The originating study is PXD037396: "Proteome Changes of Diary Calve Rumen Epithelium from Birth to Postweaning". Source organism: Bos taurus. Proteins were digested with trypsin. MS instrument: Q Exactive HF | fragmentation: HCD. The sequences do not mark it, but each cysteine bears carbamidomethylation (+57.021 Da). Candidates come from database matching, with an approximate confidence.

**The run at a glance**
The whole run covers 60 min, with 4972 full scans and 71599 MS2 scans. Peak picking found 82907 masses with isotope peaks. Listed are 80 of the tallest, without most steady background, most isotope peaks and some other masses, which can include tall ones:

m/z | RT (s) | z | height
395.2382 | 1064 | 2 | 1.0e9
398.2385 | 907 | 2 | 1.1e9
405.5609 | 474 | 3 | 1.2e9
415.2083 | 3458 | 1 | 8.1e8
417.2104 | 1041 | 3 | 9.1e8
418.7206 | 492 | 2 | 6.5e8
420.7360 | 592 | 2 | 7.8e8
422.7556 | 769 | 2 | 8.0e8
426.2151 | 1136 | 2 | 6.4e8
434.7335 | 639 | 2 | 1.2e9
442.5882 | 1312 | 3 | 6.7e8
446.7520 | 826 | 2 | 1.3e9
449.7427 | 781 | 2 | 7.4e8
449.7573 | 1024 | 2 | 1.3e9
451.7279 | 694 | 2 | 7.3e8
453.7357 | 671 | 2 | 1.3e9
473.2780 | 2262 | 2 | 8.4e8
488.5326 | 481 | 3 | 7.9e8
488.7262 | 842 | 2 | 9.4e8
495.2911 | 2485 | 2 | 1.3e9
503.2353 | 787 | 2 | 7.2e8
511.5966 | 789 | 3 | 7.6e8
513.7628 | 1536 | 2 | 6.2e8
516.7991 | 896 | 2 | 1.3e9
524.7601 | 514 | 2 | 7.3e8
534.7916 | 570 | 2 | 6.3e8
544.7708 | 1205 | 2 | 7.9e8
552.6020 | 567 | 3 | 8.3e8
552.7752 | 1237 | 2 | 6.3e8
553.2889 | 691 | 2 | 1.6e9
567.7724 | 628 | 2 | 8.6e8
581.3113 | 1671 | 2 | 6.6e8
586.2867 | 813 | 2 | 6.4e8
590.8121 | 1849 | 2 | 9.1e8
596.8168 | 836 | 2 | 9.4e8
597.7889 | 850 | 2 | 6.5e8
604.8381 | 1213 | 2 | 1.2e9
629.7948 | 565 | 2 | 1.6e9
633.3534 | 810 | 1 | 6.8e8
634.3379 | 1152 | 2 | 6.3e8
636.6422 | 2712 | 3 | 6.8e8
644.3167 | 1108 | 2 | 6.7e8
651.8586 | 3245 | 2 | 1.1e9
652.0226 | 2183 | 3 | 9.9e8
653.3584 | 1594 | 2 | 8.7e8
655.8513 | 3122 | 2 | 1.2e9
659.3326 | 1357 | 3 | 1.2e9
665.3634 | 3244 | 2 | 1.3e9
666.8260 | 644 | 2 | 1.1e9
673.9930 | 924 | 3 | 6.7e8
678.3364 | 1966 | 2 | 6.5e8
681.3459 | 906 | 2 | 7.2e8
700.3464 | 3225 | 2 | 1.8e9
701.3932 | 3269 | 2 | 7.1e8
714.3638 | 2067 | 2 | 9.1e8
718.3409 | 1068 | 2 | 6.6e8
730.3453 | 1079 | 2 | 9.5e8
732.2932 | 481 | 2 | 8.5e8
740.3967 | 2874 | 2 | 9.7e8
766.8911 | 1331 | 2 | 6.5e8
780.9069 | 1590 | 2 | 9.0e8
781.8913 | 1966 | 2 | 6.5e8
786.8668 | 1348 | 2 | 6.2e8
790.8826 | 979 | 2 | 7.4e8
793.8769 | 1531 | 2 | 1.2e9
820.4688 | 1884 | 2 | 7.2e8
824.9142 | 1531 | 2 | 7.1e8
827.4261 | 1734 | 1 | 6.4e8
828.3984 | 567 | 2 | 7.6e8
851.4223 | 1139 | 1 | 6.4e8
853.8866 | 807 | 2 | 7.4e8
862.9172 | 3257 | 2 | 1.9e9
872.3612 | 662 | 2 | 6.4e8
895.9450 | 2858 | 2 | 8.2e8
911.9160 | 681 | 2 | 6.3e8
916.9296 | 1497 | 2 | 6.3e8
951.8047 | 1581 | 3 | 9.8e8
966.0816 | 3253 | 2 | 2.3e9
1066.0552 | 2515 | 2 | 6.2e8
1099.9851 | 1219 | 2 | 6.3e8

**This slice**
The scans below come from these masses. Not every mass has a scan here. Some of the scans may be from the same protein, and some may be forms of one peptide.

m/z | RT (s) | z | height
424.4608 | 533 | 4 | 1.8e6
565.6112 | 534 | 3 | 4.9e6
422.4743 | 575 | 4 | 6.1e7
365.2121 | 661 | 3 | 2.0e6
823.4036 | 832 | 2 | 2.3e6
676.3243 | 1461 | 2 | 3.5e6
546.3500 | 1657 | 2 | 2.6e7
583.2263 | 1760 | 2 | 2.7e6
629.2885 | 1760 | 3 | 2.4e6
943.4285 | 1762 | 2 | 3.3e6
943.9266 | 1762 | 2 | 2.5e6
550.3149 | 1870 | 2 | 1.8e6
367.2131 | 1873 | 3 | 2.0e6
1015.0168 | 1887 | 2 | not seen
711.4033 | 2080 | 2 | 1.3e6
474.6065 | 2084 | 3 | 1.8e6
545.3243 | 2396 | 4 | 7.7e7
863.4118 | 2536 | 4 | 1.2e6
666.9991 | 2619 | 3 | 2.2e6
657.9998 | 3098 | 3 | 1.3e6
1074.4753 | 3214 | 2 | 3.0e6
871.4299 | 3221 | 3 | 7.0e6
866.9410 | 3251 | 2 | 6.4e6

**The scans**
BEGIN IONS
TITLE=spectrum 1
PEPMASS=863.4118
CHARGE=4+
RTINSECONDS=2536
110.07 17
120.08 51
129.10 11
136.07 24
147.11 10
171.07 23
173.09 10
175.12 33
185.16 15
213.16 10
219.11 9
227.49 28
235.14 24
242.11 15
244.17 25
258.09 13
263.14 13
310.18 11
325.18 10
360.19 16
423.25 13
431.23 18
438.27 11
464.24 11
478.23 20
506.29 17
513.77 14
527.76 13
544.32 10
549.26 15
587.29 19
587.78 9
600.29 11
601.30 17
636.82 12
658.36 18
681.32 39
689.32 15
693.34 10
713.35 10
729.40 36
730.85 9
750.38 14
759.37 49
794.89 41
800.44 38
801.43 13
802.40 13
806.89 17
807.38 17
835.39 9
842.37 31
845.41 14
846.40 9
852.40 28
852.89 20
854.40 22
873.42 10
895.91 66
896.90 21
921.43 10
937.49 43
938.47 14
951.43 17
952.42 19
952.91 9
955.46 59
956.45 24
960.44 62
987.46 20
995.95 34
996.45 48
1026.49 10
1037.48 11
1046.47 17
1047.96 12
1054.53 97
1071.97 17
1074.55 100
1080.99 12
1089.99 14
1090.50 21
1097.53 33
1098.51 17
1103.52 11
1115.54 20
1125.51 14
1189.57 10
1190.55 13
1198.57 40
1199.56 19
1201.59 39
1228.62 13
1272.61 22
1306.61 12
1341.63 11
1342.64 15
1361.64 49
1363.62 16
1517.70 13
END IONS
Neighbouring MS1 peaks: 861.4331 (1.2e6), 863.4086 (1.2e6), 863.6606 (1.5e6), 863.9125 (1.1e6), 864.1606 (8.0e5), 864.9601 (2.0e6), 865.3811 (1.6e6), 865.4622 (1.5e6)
Fragment annotation:
175.12 y1 +R
360.19 y3 +GQ
431.23 y4 +A
544.32 y5 +L
658.36 y6 +N
729.40 y7 +A
800.44 y8 +A
937.49 y9 +H
1097.53 y10 +C
549.26 y10(2+)
1198.57 y11 +T
1361.64 y12 +Y
681.32 y12(2+)
1517.70 y14 +GV
759.37 y14(2+)
794.89 y15(2+) +A
852.40 y16(2+) +D
895.91 y17(2+) +S
960.44 y18(2+) +E
1046.47 y20(2+) +TA
1089.99 y21(2+) +S
1125.51 y22(2+) +A
263.14 b2 +VY
713.35 b6
842.37 b7 +E
955.46 b8 +L
478.23 b8(2+)
1054.53 b9 +V
527.76 b9(2+)
1201.59 b10 +F
601.30 b10(2+)
636.82 b11(2+) +A
730.85 b13(2+) +ST
995.95 b19(2+)
951.43 y18-H2O(2+)
1037.48 y20-H2O(2+)
1080.99 y21-H2O(2+)
1190.55 y23-NH3(2+)
1342.64 b12-NH3
987.46 b19-NH3(2+)
235.14 a2
173.09 internal TA
185.16 internal LV-CO
213.16 internal LV
219.11 internal FA
110.07 imm. H
120.08 imm. F
136.07 imm. Y
996.45 b19(2+) M+1
1090.50 y21(2+) M+1
Ranking:
- VYQQGHELVFASTAESDAGVYTCHAANLAGQR (confidence 99%)
From: Inactive tyrosine-protein kinase 7 (PTK7, A0AAA9SE56)

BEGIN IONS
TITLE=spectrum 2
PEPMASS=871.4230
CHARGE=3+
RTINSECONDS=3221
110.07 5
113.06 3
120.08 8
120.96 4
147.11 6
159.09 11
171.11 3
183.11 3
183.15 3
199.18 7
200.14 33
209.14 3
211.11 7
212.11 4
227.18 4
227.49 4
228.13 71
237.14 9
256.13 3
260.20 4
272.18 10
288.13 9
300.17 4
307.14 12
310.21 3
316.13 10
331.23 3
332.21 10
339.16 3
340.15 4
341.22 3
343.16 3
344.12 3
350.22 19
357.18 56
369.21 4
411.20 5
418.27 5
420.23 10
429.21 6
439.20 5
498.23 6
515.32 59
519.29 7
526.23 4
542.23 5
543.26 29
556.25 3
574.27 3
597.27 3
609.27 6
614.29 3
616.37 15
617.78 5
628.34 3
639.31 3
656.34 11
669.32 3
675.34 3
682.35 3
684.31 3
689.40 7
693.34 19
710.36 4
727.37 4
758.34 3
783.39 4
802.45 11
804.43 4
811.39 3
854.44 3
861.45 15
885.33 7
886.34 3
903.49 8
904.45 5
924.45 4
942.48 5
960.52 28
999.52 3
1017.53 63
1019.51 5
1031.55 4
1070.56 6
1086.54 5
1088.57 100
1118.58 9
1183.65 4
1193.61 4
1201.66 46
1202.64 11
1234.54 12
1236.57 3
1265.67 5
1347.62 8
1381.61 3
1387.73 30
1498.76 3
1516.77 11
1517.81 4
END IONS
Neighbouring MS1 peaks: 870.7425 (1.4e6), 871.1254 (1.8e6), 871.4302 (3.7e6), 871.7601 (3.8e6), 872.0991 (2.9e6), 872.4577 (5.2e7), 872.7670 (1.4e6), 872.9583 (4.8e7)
Fragment annotation:
147.11 y1 +K
307.14 y2 +C
420.23 y3 +L
519.29 y4 +V
689.40 y6 +GI
804.43 y7 +D
861.45 y8 +G
960.52 y9 +V
1031.55 y10 +A
1118.58 y11 +S
1265.67 y12 +F
237.14 b2 +HV
350.22 b3 +I
693.34 b6 +PMD
904.45 b8 +PN
1234.54 b11 +TND
617.78 b11(2+)
1347.62 b12 +L
332.21 b3-H2O
675.34 b6-H2O
609.27 b11-NH3(2+)
209.14 a2
228.13 internal AVG
310.21 internal VIP
343.16 internal NDL
344.12 internal PMD
110.07 imm. H
120.08 imm. F
Ranking:
- HVIPMDPNTNDLFSAVGDGIVLCK (confidence 90%)
From: Lymphocyte cytosolic protein 1 (LCP1, A0A3Q1LSN0)

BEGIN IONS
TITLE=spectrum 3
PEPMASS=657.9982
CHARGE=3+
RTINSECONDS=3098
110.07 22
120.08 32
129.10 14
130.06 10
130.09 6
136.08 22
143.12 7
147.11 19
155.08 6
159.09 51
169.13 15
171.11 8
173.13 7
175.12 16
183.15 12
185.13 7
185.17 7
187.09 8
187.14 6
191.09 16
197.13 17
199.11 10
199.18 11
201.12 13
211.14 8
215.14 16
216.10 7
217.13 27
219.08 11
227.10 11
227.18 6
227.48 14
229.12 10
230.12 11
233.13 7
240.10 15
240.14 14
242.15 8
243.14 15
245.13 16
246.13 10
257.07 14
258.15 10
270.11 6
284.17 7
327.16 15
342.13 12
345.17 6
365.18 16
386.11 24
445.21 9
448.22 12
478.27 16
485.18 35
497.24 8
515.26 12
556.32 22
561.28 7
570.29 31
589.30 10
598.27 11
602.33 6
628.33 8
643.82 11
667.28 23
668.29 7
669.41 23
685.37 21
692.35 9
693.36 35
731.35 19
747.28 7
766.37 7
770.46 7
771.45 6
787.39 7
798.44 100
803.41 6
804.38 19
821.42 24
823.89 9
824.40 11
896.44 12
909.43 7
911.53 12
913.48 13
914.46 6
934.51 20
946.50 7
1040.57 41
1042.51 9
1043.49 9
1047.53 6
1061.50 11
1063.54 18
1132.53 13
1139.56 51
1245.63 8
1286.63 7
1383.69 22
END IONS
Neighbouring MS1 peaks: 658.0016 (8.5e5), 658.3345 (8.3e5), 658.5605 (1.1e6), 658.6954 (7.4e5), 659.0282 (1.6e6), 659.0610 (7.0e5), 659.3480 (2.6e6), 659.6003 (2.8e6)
Fragment annotation:
147.11 y1 +K
515.26 y5
628.33 y6 +I
685.37 y7 +G
798.44 y8 +L
913.48 y9 +D
1042.51 y10 +E
1139.56 y11 +P
570.29 y11(2+)
1286.63 y12 +F
643.82 y12(2+)
1383.69 y13 +P
692.35 y13(2+)
219.08 b2 +MS
589.30 b6
129.10 y1-H2O
130.09 y1-NH3
497.24 y5-H2O
896.44 y9-NH3
561.28 y11-H2O(2+)
191.09 a2
258.15 internal GSL
342.13 internal PED
110.07 imm. H
120.08 imm. F
Ranking:
- MSGSLLPFPEDLGISSHGK (confidence 99%)
From: Deoxynucleoside triphosphate triphosphohydrolase SAMHD1 (SAMHD1, Q0VCA5)
Probable second peptide in the scan: RTLQGLEIELQSQLSMK, 3+, precursor 658.69. Ions: y3 365.18, y4 478.27, b5 556.32, b6 669.41, y6 693.36, y7 821.42, b8 911.53, b9 1040.57, y9 1063.54

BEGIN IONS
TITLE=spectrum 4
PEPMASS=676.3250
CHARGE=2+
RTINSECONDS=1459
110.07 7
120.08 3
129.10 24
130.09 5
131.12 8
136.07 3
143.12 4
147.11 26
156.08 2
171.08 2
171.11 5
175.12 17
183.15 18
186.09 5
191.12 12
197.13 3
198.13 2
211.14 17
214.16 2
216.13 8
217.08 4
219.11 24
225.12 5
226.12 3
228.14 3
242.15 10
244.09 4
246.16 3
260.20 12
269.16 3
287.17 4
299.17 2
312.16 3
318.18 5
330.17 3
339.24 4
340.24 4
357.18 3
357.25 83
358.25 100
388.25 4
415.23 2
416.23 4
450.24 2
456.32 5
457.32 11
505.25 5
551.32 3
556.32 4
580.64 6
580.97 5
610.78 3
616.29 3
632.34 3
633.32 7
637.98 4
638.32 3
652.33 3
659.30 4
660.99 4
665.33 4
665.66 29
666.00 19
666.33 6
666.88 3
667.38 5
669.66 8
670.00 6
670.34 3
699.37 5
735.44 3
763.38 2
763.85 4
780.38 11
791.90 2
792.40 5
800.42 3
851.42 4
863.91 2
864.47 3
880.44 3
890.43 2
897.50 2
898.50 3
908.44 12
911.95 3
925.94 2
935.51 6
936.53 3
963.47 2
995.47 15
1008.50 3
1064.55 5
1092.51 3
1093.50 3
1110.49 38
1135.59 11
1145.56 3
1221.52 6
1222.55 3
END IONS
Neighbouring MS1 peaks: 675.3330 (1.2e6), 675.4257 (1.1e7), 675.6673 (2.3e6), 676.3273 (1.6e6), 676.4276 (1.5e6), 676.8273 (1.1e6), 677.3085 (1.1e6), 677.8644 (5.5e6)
Fragment annotation:
175.12 y1 +R
246.16 y2 +A
505.25 y4 +CV
633.32 y5 +Q
780.38 y6 +F
851.42 y7 +A
908.44 y8 +G
995.47 y9 +S
1110.49 y10 +D
242.15 b2 +LQ
357.18 b3 +D
616.29 y5-NH3
1221.52 y11-NH3
610.78 y11-H2O(2+)
225.12 b2-NH3
214.16 a2
120.08 imm. F
Ranking:
- LQDSGAFQCVAR (confidence 99%)
From: Inactive tyrosine-protein kinase 7 (PTK7, A0AAA9SE56)
Probable second peptide in the scan: SKAEAEALYQIK, 2+, precursor 675.87. Ions: y1 147.11, b2 216.13, y2 260.20, b3 287.17, y4 551.32, y6 735.44, b9 963.47, y10 1135.59

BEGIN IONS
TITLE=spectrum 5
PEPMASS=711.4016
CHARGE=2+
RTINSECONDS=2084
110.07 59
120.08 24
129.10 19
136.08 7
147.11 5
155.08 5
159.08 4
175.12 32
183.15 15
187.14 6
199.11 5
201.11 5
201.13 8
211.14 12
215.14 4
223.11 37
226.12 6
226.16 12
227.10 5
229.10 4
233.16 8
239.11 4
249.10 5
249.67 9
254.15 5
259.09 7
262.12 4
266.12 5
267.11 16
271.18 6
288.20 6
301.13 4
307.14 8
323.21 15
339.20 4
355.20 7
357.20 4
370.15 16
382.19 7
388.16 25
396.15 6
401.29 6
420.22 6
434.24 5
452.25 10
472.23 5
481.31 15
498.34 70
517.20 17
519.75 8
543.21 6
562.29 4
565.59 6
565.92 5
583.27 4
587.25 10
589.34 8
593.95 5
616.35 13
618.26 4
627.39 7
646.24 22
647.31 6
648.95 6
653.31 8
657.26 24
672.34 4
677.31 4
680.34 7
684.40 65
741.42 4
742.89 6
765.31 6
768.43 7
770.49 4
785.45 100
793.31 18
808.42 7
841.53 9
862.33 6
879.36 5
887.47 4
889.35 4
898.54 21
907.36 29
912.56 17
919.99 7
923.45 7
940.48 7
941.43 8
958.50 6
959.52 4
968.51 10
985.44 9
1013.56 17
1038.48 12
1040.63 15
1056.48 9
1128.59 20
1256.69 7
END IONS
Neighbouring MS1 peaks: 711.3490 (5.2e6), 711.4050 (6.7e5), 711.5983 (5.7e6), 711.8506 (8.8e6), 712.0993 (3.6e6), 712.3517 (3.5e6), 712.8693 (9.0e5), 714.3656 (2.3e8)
Fragment annotation:
175.12 y1 +R
288.20 y2 +L
770.49 y7
841.53 y8 +A
912.56 y9 +A
1040.63 y10 +Q
589.34 y11(2+) +H
382.19 b3 +LMH
271.18 y2-NH3
110.07 imm. H
Ranking:
- LMHQAALLGQALR (confidence 90%)
From: Thioredoxin reductase 1, cytoplasmic (TXNRD1, O62768)

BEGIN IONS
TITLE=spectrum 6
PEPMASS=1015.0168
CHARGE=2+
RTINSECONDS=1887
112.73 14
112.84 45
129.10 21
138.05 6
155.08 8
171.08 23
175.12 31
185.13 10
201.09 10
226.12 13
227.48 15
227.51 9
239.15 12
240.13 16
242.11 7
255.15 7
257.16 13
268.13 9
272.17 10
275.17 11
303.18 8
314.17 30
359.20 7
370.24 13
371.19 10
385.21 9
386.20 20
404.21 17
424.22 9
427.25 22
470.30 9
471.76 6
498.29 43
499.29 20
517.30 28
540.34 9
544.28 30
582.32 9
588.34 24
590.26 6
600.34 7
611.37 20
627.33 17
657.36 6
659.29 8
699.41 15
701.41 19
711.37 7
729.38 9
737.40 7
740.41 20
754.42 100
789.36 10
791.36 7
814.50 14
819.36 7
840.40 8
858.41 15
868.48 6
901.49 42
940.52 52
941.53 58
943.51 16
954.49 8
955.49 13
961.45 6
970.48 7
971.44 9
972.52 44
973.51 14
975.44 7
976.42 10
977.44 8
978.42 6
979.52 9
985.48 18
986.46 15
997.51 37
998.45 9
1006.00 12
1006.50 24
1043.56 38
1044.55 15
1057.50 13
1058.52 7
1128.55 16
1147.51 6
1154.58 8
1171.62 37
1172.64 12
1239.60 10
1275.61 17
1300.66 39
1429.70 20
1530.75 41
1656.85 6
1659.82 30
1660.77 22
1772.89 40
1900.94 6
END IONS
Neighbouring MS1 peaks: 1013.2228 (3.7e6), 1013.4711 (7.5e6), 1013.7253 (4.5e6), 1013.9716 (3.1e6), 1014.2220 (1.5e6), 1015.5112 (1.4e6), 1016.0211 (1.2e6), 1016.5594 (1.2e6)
Fragment annotation:
175.12 y1 +R
272.17 y2 +P
359.20 y3 +S
544.28 y6 +GGA
657.36 y7 +L
754.42 y8 +P
901.49 y9 +F
972.52 y10 +A
1043.56 y11 +A
1171.62 y12 +Q
1300.66 y13 +E
1429.70 y14 +E
1530.75 y15 +T
1659.82 y16 +E
1772.89 y17 +L
1900.94 y18 +Q
257.16 b2 +KQ
370.24 b3 +L
499.29 b4 +E
600.34 b5 +T
729.38 b6 +E
858.41 b7 +E
986.46 b8 +Q
1057.50 b9 +A
1128.55 b10 +A
1275.61 b11 +F
255.15 y2-NH3
737.40 y8-NH3
955.49 y10-NH3
1154.58 y12-NH3
239.15 b2-H2O
240.13 b2-NH3
582.32 b5-H2O
711.37 b6-H2O
840.40 b7-H2O
1006.00 p-H2O(2+)
1006.50 p-NH3(2+)
371.19 internal QLE
Ranking:
- KQLETEEQAAFPLGGASPR (confidence 99%)
From: Amine oxidase [copper-containing] 3 (AOC3, Q9TTK6) (or a close relative)

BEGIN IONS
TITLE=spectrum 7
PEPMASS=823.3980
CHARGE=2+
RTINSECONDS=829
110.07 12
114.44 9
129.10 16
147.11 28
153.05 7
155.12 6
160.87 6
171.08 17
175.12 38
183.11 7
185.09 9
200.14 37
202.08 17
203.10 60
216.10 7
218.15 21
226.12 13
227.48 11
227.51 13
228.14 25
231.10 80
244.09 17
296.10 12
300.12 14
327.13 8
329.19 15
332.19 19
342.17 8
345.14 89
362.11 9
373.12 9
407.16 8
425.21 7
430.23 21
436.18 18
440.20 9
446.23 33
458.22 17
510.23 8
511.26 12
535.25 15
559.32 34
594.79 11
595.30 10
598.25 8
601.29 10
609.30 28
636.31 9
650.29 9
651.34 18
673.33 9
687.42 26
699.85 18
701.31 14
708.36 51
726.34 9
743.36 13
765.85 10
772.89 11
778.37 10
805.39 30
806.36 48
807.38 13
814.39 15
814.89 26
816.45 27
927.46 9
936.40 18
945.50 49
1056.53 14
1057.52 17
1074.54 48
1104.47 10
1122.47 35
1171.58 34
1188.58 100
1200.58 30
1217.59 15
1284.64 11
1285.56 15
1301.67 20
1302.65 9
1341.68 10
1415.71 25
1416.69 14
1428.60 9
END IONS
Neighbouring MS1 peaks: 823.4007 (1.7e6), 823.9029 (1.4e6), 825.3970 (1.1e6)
Fragment annotation:
147.11 y1 +K
218.15 y2 +A
332.19 y3 +N
446.23 y4 +N
559.32 y5 +L
687.42 y6 +K
816.45 y7 +E
945.50 y8 +E
1074.54 y9 +E
1188.58 y10 +N
594.79 y10(2+)
1301.67 y11 +L
651.34 y11(2+)
1415.71 y12 +N
708.36 y12(2+)
772.89 y13(2+) +E
231.10 b2 +TE
345.14 b3 +N
458.22 b4 +L
701.31 b6 +NE
1200.58 b10
129.10 y1-H2O
200.14 y2-H2O
1056.53 y9-H2O
1057.52 y9-NH3
1284.64 y11-NH3
699.85 y12-NH3(2+)
327.13 b3-H2O
535.25 b9-H2O(2+)
203.10 a2
430.23 a4
814.39 p-H2O(2+)
814.89 p-NH3(2+)
216.10 internal EN-CO
228.14 internal NL
244.09 internal EN
342.17 internal NLN
Ranking:
- TENLNEEEKLNNAK (confidence 90%)
From: Lymphocyte cytosolic protein 1 (LCP1, A0A3Q1LSN0)

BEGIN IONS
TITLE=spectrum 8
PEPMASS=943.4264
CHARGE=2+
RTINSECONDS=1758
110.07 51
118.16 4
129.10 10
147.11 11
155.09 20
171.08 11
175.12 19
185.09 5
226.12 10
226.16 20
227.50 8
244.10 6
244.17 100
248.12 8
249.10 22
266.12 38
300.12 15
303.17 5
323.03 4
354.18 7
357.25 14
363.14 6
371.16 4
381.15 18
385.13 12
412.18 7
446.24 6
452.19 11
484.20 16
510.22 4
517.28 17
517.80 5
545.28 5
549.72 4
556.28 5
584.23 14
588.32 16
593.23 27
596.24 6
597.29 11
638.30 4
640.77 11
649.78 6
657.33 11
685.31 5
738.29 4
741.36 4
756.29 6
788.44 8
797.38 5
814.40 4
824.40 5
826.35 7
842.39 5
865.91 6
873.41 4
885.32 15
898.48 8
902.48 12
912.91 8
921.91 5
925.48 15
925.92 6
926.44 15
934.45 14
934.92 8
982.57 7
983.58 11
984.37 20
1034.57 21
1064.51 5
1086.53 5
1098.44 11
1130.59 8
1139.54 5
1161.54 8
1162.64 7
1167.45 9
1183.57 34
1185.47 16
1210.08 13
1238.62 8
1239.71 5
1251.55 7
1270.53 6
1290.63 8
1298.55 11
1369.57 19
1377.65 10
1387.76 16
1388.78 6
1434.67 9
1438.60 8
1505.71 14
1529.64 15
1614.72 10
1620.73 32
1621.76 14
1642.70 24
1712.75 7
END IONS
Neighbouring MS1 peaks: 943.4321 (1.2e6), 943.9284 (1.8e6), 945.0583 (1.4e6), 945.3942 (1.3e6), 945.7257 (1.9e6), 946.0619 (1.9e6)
Fragment annotation:
147.11 y1 +K
244.17 y2 +P
357.25 y3 +L
517.28 y4 +C
588.32 y5 +A
788.44 y7 +SL
902.48 y8 +N
1130.59 y10 +EV
1290.63 y11 +C
1377.65 y12 +S
1434.67 y13 +G
1505.71 y14 +A
1620.73 y15 +D
266.12 b2 +HQ
381.15 b3 +D
452.19 b4 +A
596.24 b6 +GS
885.32 b8 +CE
984.37 b9 +V
1098.44 b10 +N
549.72 b10(2+)
1185.47 b11 +S
593.23 b11(2+)
1298.55 b12 +L
649.78 b12(2+)
1369.57 b13 +A
685.31 b13(2+)
1529.64 b14 +C
1642.70 b15 +L
129.10 y1-H2O
226.16 y2-H2O
248.12 b2-H2O
249.10 b2-NH3
363.14 b3-H2O
1167.45 b11-H2O
584.23 b11-H2O(2+)
640.77 b12-H2O(2+)
756.29 b14-H2O(2+)
934.92 p-NH3(2+)
110.07 imm. H
Ranking:
- HQDAGSCEVNSLACLPK (confidence 99%)
From: Amine oxidase [copper-containing] 3 (AOC3, Q9TTK6)

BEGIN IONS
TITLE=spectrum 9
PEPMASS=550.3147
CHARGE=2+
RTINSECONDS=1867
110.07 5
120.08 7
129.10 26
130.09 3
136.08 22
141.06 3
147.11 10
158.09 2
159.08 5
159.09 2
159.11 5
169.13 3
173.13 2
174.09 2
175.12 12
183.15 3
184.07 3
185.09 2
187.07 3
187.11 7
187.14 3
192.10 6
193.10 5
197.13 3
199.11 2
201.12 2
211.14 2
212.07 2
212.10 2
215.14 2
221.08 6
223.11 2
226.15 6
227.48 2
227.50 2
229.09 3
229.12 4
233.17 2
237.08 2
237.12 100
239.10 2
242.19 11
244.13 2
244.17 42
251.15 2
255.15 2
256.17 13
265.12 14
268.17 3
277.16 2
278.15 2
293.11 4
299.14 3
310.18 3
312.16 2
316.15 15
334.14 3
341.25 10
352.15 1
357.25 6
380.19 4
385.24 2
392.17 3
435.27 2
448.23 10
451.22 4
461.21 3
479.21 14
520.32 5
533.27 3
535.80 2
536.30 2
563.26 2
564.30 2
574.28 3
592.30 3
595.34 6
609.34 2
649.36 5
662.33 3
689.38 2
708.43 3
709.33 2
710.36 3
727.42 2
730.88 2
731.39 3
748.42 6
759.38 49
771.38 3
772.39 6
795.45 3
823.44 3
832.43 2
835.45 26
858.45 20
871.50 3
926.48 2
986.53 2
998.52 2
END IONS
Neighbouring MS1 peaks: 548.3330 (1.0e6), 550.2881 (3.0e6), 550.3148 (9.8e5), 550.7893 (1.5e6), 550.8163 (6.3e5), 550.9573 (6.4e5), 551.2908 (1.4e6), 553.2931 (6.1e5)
Fragment annotation:
175.12 y1 +R
448.23 y3 +WS
563.26 y4 +D
662.33 y5 +V
759.38 y6 +P
380.19 y6(2+)
858.45 y7 +V
986.53 y8 +K
242.19 b2 +IK
341.25 b3 +V
158.09 y1-NH3
211.14 b4-NH3(2+)
312.16 internal PVD
159.09 imm. W
Ranking:
- IKVPVDWSR (confidence 99%)
From: Lymphocyte cytosolic protein 1 (LCP1, A0A3Q1LSN0)

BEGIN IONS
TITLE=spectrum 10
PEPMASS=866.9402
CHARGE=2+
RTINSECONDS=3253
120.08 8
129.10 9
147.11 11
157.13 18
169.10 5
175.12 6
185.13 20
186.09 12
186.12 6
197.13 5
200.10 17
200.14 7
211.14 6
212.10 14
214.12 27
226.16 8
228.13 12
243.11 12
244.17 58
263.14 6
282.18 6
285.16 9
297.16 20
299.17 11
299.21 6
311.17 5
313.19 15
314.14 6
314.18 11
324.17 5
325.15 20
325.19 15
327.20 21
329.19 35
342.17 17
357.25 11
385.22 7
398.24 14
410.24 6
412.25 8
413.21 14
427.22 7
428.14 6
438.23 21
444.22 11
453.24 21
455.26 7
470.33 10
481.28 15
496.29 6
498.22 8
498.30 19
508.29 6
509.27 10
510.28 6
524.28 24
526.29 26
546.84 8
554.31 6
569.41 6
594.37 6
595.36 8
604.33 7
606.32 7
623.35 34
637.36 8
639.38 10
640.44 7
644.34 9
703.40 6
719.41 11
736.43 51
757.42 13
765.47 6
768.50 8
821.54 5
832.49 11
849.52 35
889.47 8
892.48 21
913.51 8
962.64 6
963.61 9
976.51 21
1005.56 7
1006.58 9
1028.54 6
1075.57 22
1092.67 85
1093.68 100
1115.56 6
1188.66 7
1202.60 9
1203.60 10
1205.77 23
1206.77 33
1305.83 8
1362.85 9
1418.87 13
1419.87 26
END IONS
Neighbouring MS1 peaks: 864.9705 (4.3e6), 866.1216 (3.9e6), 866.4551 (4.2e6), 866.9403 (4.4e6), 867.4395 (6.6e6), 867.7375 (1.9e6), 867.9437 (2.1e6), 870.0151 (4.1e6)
Fragment annotation:
147.11 y1 +K
604.33 y5
703.40 y6 +V
889.47 y7 +W
976.51 y8 +S
1075.57 y9 +V
1188.66 y10 +I
214.12 b2 +VN
129.10 y1-H2O
186.12 a2
Ranking:
- VNDDTIVSWVNETLK (confidence 90%)
From: Lymphocyte cytosolic protein 1 (LCP1, A0A3Q1LSN0)
Probable second peptide in the scan: IPADVDPLAITSSLSSDGVLTVNGPR, 3+, precursor 865.45. Ions: y1 175.12, b2 211.14, b3 282.18, y3 329.19, b9 892.48, b10 1005.56

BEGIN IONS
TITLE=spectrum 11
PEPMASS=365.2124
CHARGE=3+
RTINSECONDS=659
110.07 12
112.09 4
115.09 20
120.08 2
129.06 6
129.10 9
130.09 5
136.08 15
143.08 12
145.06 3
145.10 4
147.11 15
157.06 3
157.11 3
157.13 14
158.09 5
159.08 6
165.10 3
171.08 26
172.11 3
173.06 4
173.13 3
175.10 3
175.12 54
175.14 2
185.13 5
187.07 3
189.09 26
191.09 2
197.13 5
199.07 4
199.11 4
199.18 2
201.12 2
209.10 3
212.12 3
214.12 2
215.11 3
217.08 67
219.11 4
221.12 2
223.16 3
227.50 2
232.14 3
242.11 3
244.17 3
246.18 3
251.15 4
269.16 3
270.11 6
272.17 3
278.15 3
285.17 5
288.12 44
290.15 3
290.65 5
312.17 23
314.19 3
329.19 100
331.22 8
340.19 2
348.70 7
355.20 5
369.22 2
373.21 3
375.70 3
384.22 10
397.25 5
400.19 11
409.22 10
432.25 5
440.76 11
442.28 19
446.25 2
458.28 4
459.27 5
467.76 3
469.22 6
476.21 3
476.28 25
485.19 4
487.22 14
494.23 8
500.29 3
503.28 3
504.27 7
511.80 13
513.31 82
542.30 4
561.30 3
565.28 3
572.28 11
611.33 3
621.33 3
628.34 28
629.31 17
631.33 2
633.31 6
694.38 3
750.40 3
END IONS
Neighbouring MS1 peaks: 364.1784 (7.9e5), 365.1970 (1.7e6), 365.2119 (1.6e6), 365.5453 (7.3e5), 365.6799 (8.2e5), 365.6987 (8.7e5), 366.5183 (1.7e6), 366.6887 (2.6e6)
Fragment annotation:
175.12 y1 +R
331.22 y2 +R
446.25 y3 +D
348.70 y5(2+) +HL
384.22 y6(2+) +A
440.76 y7(2+) +L
476.28 y8(2+) +A
511.80 y9(2+) +A
143.08 b2 +AA
214.12 b3 +A
157.11 y1-H2O
158.09 y1-NH3
314.19 y2-NH3
215.11 y3-NH3(2+)
542.30 y4-NH3
340.19 y5-NH3(2+)
750.40 y6-NH3
375.70 y6-NH3(2+)
432.25 y7-NH3(2+)
467.76 y8-NH3(2+)
503.28 y9-NH3(2+)
373.21 b8-H2O(2+)
115.09 a2
110.07 imm. H
112.09 imm. R-NH3
Ranking:
- AAALAHLDRR (confidence 99%)
From: Amine oxidase [copper-containing] 3 (AOC3, Q9TTK6) (or a close relative)

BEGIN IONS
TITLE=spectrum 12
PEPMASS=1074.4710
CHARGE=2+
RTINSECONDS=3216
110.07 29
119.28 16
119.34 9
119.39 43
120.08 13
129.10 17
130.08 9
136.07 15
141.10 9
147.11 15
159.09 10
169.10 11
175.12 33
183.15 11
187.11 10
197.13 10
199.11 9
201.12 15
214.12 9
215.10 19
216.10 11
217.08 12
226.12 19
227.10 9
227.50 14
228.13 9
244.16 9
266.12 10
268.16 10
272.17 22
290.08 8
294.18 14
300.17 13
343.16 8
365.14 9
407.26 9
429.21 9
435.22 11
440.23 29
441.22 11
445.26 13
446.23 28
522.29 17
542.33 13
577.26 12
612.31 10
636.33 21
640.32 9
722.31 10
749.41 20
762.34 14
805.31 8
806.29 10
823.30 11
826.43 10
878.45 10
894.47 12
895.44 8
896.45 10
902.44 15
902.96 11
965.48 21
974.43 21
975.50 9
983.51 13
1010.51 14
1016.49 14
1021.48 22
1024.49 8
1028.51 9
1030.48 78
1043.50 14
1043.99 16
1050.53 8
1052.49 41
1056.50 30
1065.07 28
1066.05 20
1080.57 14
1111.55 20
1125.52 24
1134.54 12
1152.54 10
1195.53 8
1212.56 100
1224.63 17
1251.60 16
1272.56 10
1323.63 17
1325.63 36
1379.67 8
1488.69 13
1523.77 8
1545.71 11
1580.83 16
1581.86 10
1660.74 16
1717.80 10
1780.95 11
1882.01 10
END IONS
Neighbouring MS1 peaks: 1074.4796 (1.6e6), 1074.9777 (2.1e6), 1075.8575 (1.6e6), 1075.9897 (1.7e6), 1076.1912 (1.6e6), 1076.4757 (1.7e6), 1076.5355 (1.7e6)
Fragment annotation:
147.11 y1 +K
294.18 y2 +F
407.26 y3 +L
522.29 y4 +D
636.33 y5 +N
749.41 y6 +L
878.45 y7 +E
965.48 y8 +S
1125.52 y9 +C
1212.56 y10 +S
1325.63 y11 +I
1488.69 y12 +Y
1545.71 y13 +G
1660.74 y14 +N[+0.9840]
1717.80 y15 +G
215.10 b2 +VD
823.30 b8
129.10 y1-H2O
130.08 y1-NH3
1195.53 y10-NH3
806.29 b8-NH3
187.11 a2
343.16 internal LND
120.08 imm. F
136.07 imm. Y
Ranking:
- VDTDGN[+0.9840]GYISCSELNDLFK (confidence 98%)
From: Lymphocyte cytosolic protein 1 (LCP1, A0A3Q1LSN0)

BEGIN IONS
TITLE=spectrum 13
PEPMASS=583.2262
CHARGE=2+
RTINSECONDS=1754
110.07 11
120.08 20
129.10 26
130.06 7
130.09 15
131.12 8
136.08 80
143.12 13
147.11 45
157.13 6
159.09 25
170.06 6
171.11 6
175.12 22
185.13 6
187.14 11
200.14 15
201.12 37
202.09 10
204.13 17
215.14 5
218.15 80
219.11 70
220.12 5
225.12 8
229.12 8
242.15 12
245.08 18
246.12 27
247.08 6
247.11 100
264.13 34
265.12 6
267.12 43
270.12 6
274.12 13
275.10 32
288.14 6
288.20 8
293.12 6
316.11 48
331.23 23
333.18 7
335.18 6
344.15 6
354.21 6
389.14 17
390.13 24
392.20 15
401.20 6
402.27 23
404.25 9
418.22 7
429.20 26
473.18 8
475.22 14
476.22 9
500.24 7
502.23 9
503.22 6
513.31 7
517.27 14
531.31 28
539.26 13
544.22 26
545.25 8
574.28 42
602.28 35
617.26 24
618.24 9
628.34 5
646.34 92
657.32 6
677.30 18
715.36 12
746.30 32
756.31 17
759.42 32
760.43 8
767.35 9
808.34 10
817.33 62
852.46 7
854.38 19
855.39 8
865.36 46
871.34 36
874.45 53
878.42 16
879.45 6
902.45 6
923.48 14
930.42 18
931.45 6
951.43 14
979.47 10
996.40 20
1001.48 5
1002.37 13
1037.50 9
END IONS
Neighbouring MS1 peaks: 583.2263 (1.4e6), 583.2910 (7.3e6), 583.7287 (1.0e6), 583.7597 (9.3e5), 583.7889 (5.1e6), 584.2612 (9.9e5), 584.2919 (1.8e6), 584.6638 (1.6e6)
Fragment annotation:
147.11 y1 +K
204.13 y2 +G
335.18 y3 +M
392.20 y4 +G
539.26 y5 +F
756.31 y7 +GC
871.34 y8 +D
1002.37 y9 +M
129.10 y1-H2O
130.09 y1-NH3
267.12 a2
120.08 imm. F
136.08 imm. Y
Ranking:
- YMDGCFGMGK (confidence 99%)
From: Amine oxidase [copper-containing] 3 (AOC3, Q9TTK6)
Probable second peptide in the scan: WTYIGPDGEK, 2+, precursor 583.28. Ions: b2 288.14, y3 333.18, y6 602.28, y7 715.36, y8 878.42, y9 979.47

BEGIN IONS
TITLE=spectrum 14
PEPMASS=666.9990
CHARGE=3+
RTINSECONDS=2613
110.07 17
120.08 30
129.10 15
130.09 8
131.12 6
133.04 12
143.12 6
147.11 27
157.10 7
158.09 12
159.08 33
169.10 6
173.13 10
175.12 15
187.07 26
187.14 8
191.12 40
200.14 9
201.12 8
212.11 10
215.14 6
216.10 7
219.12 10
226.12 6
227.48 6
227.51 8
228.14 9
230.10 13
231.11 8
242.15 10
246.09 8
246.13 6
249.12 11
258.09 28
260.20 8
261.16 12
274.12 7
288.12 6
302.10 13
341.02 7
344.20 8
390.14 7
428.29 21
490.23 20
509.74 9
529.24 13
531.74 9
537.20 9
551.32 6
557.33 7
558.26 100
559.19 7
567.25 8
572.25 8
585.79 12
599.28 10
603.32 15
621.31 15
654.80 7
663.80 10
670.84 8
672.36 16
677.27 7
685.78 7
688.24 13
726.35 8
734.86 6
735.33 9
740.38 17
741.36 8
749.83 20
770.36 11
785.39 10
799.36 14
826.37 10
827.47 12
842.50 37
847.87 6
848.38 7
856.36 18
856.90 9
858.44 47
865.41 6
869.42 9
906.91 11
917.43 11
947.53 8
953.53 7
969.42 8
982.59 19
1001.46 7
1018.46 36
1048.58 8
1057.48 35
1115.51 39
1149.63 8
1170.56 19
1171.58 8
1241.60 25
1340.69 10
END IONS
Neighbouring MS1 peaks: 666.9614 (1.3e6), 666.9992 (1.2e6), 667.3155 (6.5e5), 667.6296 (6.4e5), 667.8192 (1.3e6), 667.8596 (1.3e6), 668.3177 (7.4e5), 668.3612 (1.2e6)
Fragment annotation:
175.12 y1 +R
490.23 y4 +SNN
603.32 y5 +L
740.38 y6 +H
869.42 y7 +E
1057.48 y9 +GM
529.24 y9(2+)
1170.56 y10 +L
585.79 y10(2+)
1241.60 y11 +A
621.31 y11(2+)
1340.69 y12 +V
670.84 y12(2+)
734.86 y13(2+) +Q
785.39 y14(2+) +T
865.41 y15(2+) +C
157.10 b2 +VG
158.09 y1-NH3
726.35 y13-NH3(2+)
856.90 y15-NH3(2+)
741.36 b7-NH3
129.10 a2
242.15 internal ALG
390.14 internal CTQ
110.07 imm. H
133.04 imm. C(cam)
Ranking:
- VGLCTQVALGMEHLSNNR (confidence 99%)
From: Inactive tyrosine-protein kinase 7 (PTK7, A0AAA9SE56)
Probable second peptide in the scan: AFPCWDEPAIK, 2+, precursor 667.32. Ions: y1 147.11, b2 219.12, y2 260.20, y4 428.29, y5 557.33, y6 672.36, y7 858.44, y8 1018.46

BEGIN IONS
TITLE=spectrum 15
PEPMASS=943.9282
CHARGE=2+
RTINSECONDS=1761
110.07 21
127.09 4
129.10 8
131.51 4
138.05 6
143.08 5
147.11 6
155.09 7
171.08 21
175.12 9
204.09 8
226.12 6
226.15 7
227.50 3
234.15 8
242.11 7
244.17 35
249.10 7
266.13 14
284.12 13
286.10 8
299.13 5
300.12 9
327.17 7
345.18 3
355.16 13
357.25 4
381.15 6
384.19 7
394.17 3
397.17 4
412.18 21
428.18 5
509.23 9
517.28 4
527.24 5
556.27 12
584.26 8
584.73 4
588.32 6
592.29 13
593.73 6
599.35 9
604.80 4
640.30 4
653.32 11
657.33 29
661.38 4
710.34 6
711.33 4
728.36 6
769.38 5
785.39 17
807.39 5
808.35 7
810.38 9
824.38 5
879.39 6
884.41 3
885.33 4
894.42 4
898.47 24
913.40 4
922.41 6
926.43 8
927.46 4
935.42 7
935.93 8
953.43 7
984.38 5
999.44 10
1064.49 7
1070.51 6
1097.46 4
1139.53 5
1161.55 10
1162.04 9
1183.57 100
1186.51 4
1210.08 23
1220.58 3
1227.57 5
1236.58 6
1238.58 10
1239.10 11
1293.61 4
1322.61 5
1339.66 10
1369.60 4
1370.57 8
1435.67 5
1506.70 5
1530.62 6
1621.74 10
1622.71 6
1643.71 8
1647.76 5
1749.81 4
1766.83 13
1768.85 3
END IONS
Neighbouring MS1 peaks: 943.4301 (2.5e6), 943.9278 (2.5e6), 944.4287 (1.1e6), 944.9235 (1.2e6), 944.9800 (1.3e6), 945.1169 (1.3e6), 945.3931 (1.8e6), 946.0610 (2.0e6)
Relative to scan 8, this peptide measures about 1.00 Da heavier. The peaks in common include scan 8's b2, b3, b9, y1, y2, y3, y4 and y5. Moved by the same mass, divided by the ion's charge: that scan's b11(2+) to 593.73, b13 to 1370.57, b14 to 1530.62, b15 to 1643.71, y13 to 1435.67.
Fragment annotation:
147.11 y1 +K
244.17 y2 +P
357.25 y3 +L
517.28 y4 +C
588.32 y5 +A
1435.67 y13
1506.70 y14 +A
1621.74 y15 +D
1749.81 y16 +Q
266.13 b2 +HQ
381.15 b3 +D
984.38 b9
593.73 b11(2+) +N[+0.9840]S
1370.57 b13 +LA
1530.62 b14 +C
1643.71 b15 +L
129.10 y1-H2O
226.15 y2-H2O
249.10 b2-NH3
584.73 b11-H2O(2+)
935.42 p-NH3(2+)
110.07 imm. H
Ranking:
- HQDAGSCEVN[+0.9840]SLACLPK (confidence 95%)
From: Amine oxidase [copper-containing] 3 (AOC3, Q9TTK6)

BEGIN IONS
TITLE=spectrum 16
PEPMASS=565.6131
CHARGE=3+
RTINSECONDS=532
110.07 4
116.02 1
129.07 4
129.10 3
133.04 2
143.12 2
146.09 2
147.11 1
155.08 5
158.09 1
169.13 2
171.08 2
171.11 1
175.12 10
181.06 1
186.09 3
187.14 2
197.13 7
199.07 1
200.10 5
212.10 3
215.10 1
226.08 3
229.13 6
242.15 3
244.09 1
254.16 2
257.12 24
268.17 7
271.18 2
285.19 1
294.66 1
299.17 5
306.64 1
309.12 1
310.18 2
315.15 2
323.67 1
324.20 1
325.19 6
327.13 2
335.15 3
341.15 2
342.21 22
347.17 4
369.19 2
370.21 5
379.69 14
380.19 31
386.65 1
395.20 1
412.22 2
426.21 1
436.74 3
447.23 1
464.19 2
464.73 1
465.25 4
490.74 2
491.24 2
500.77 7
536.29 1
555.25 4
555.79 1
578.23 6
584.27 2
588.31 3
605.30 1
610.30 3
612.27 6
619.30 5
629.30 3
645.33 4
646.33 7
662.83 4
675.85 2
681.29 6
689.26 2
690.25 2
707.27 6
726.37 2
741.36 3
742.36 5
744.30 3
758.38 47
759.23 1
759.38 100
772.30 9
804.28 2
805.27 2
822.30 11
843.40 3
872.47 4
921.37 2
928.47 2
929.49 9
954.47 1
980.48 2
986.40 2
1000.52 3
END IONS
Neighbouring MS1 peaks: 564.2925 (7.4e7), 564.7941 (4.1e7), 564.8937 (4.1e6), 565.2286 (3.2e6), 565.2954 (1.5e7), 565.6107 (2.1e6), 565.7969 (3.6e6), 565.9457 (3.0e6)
Fragment annotation:
147.11 y1 +K
310.18 y2 +Y
447.23 y3 +H
605.30 y5 +SA
742.36 y6 +H
843.40 y7 +T
980.48 y8 +H
490.74 y8(2+)
619.30 y11(2+) +GTV
675.85 y12(2+) +L
726.37 y13(2+) +T
244.09 b2 +EN
129.10 y1-H2O
610.30 y11-H2O(2+)
226.08 b2-H2O
327.13 b3-H2O
110.07 imm. H
491.24 y8(2+) M+1
Ranking:
- ENTLGTVHTHSAHYK (confidence 90%)
From: Amine oxidase [copper-containing] 3 (AOC3, Q9TTK6) (or a close relative)

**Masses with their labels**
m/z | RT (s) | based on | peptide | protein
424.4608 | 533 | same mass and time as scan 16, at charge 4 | ENTLGTVHTHSAHYK | AOC3 (or a close relative)
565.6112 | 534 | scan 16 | ENTLGTVHTHSAHYK | AOC3 (or a close relative)
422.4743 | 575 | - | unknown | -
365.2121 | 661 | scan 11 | AAALAHLDRR | AOC3 (or a close relative)
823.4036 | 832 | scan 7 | TENLNEEEKLNNAK | LCP1
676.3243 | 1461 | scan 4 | LQDSGAFQCVAR | PTK7
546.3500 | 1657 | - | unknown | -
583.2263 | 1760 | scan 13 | YMDGCFGMGK | AOC3
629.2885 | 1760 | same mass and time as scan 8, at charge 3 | HQDAGSCEVNSLACLPK | AOC3
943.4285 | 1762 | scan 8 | HQDAGSCEVNSLACLPK | AOC3
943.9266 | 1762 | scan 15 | HQDAGSCEVN[+0.9840]SLACLPK | AOC3
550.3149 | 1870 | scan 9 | IKVPVDWSR | LCP1
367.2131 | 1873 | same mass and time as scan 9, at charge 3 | IKVPVDWSR | LCP1
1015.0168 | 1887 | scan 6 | KQLETEEQAAFPLGGASPR | AOC3 (or a close relative)
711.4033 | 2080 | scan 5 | LMHQAALLGQALR | TXNRD1
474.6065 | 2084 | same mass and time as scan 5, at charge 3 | LMHQAALLGQALR | TXNRD1
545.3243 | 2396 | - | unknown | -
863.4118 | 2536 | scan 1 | VYQQGHELVFASTAESDAGVYTCHAANLAGQR | PTK7
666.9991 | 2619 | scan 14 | VGLCTQVALGMEHLSNNR | PTK7
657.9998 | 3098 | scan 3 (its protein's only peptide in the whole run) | MSGSLLPFPEDLGISSHGK | SAMHD1 (rests on one peptide)
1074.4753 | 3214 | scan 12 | VDTDGN[+0.9840]GYISCSELNDLFK | LCP1
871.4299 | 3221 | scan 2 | HVIPMDPNTNDLFSAVGDGIVLCK | LCP1
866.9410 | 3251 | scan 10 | VNDDTIVSWVNETLK | LCP1

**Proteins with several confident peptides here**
- Scans 1, 4 and 14: 3 peptides of Inactive tyrosine-protein kinase 7 (PTK7, A0AAA9SE56). These scans cover residues 99-110, 375-406 and 914-931 of its 1076 residues.
- Scans 2, 7, 9, 10 and 12: 5 peptides of Lymphocyte cytosolic protein 1 (LCP1, A0A3Q1LSN0). These scans cover residues 21-39, 142-165, 442-450, 525-539 and 580-593 of its 636 residues.
- Scans 6, 8, 11, 13, 15 and 16: 5 peptides of Amine oxidase [copper-containing] 3 (AOC3, Q9TTK6). These scans cover residues 107-116, 384-393, 513-527, 567-585 and 728-744 of its 763 residues. 3 of the peptides could also come from a close relative.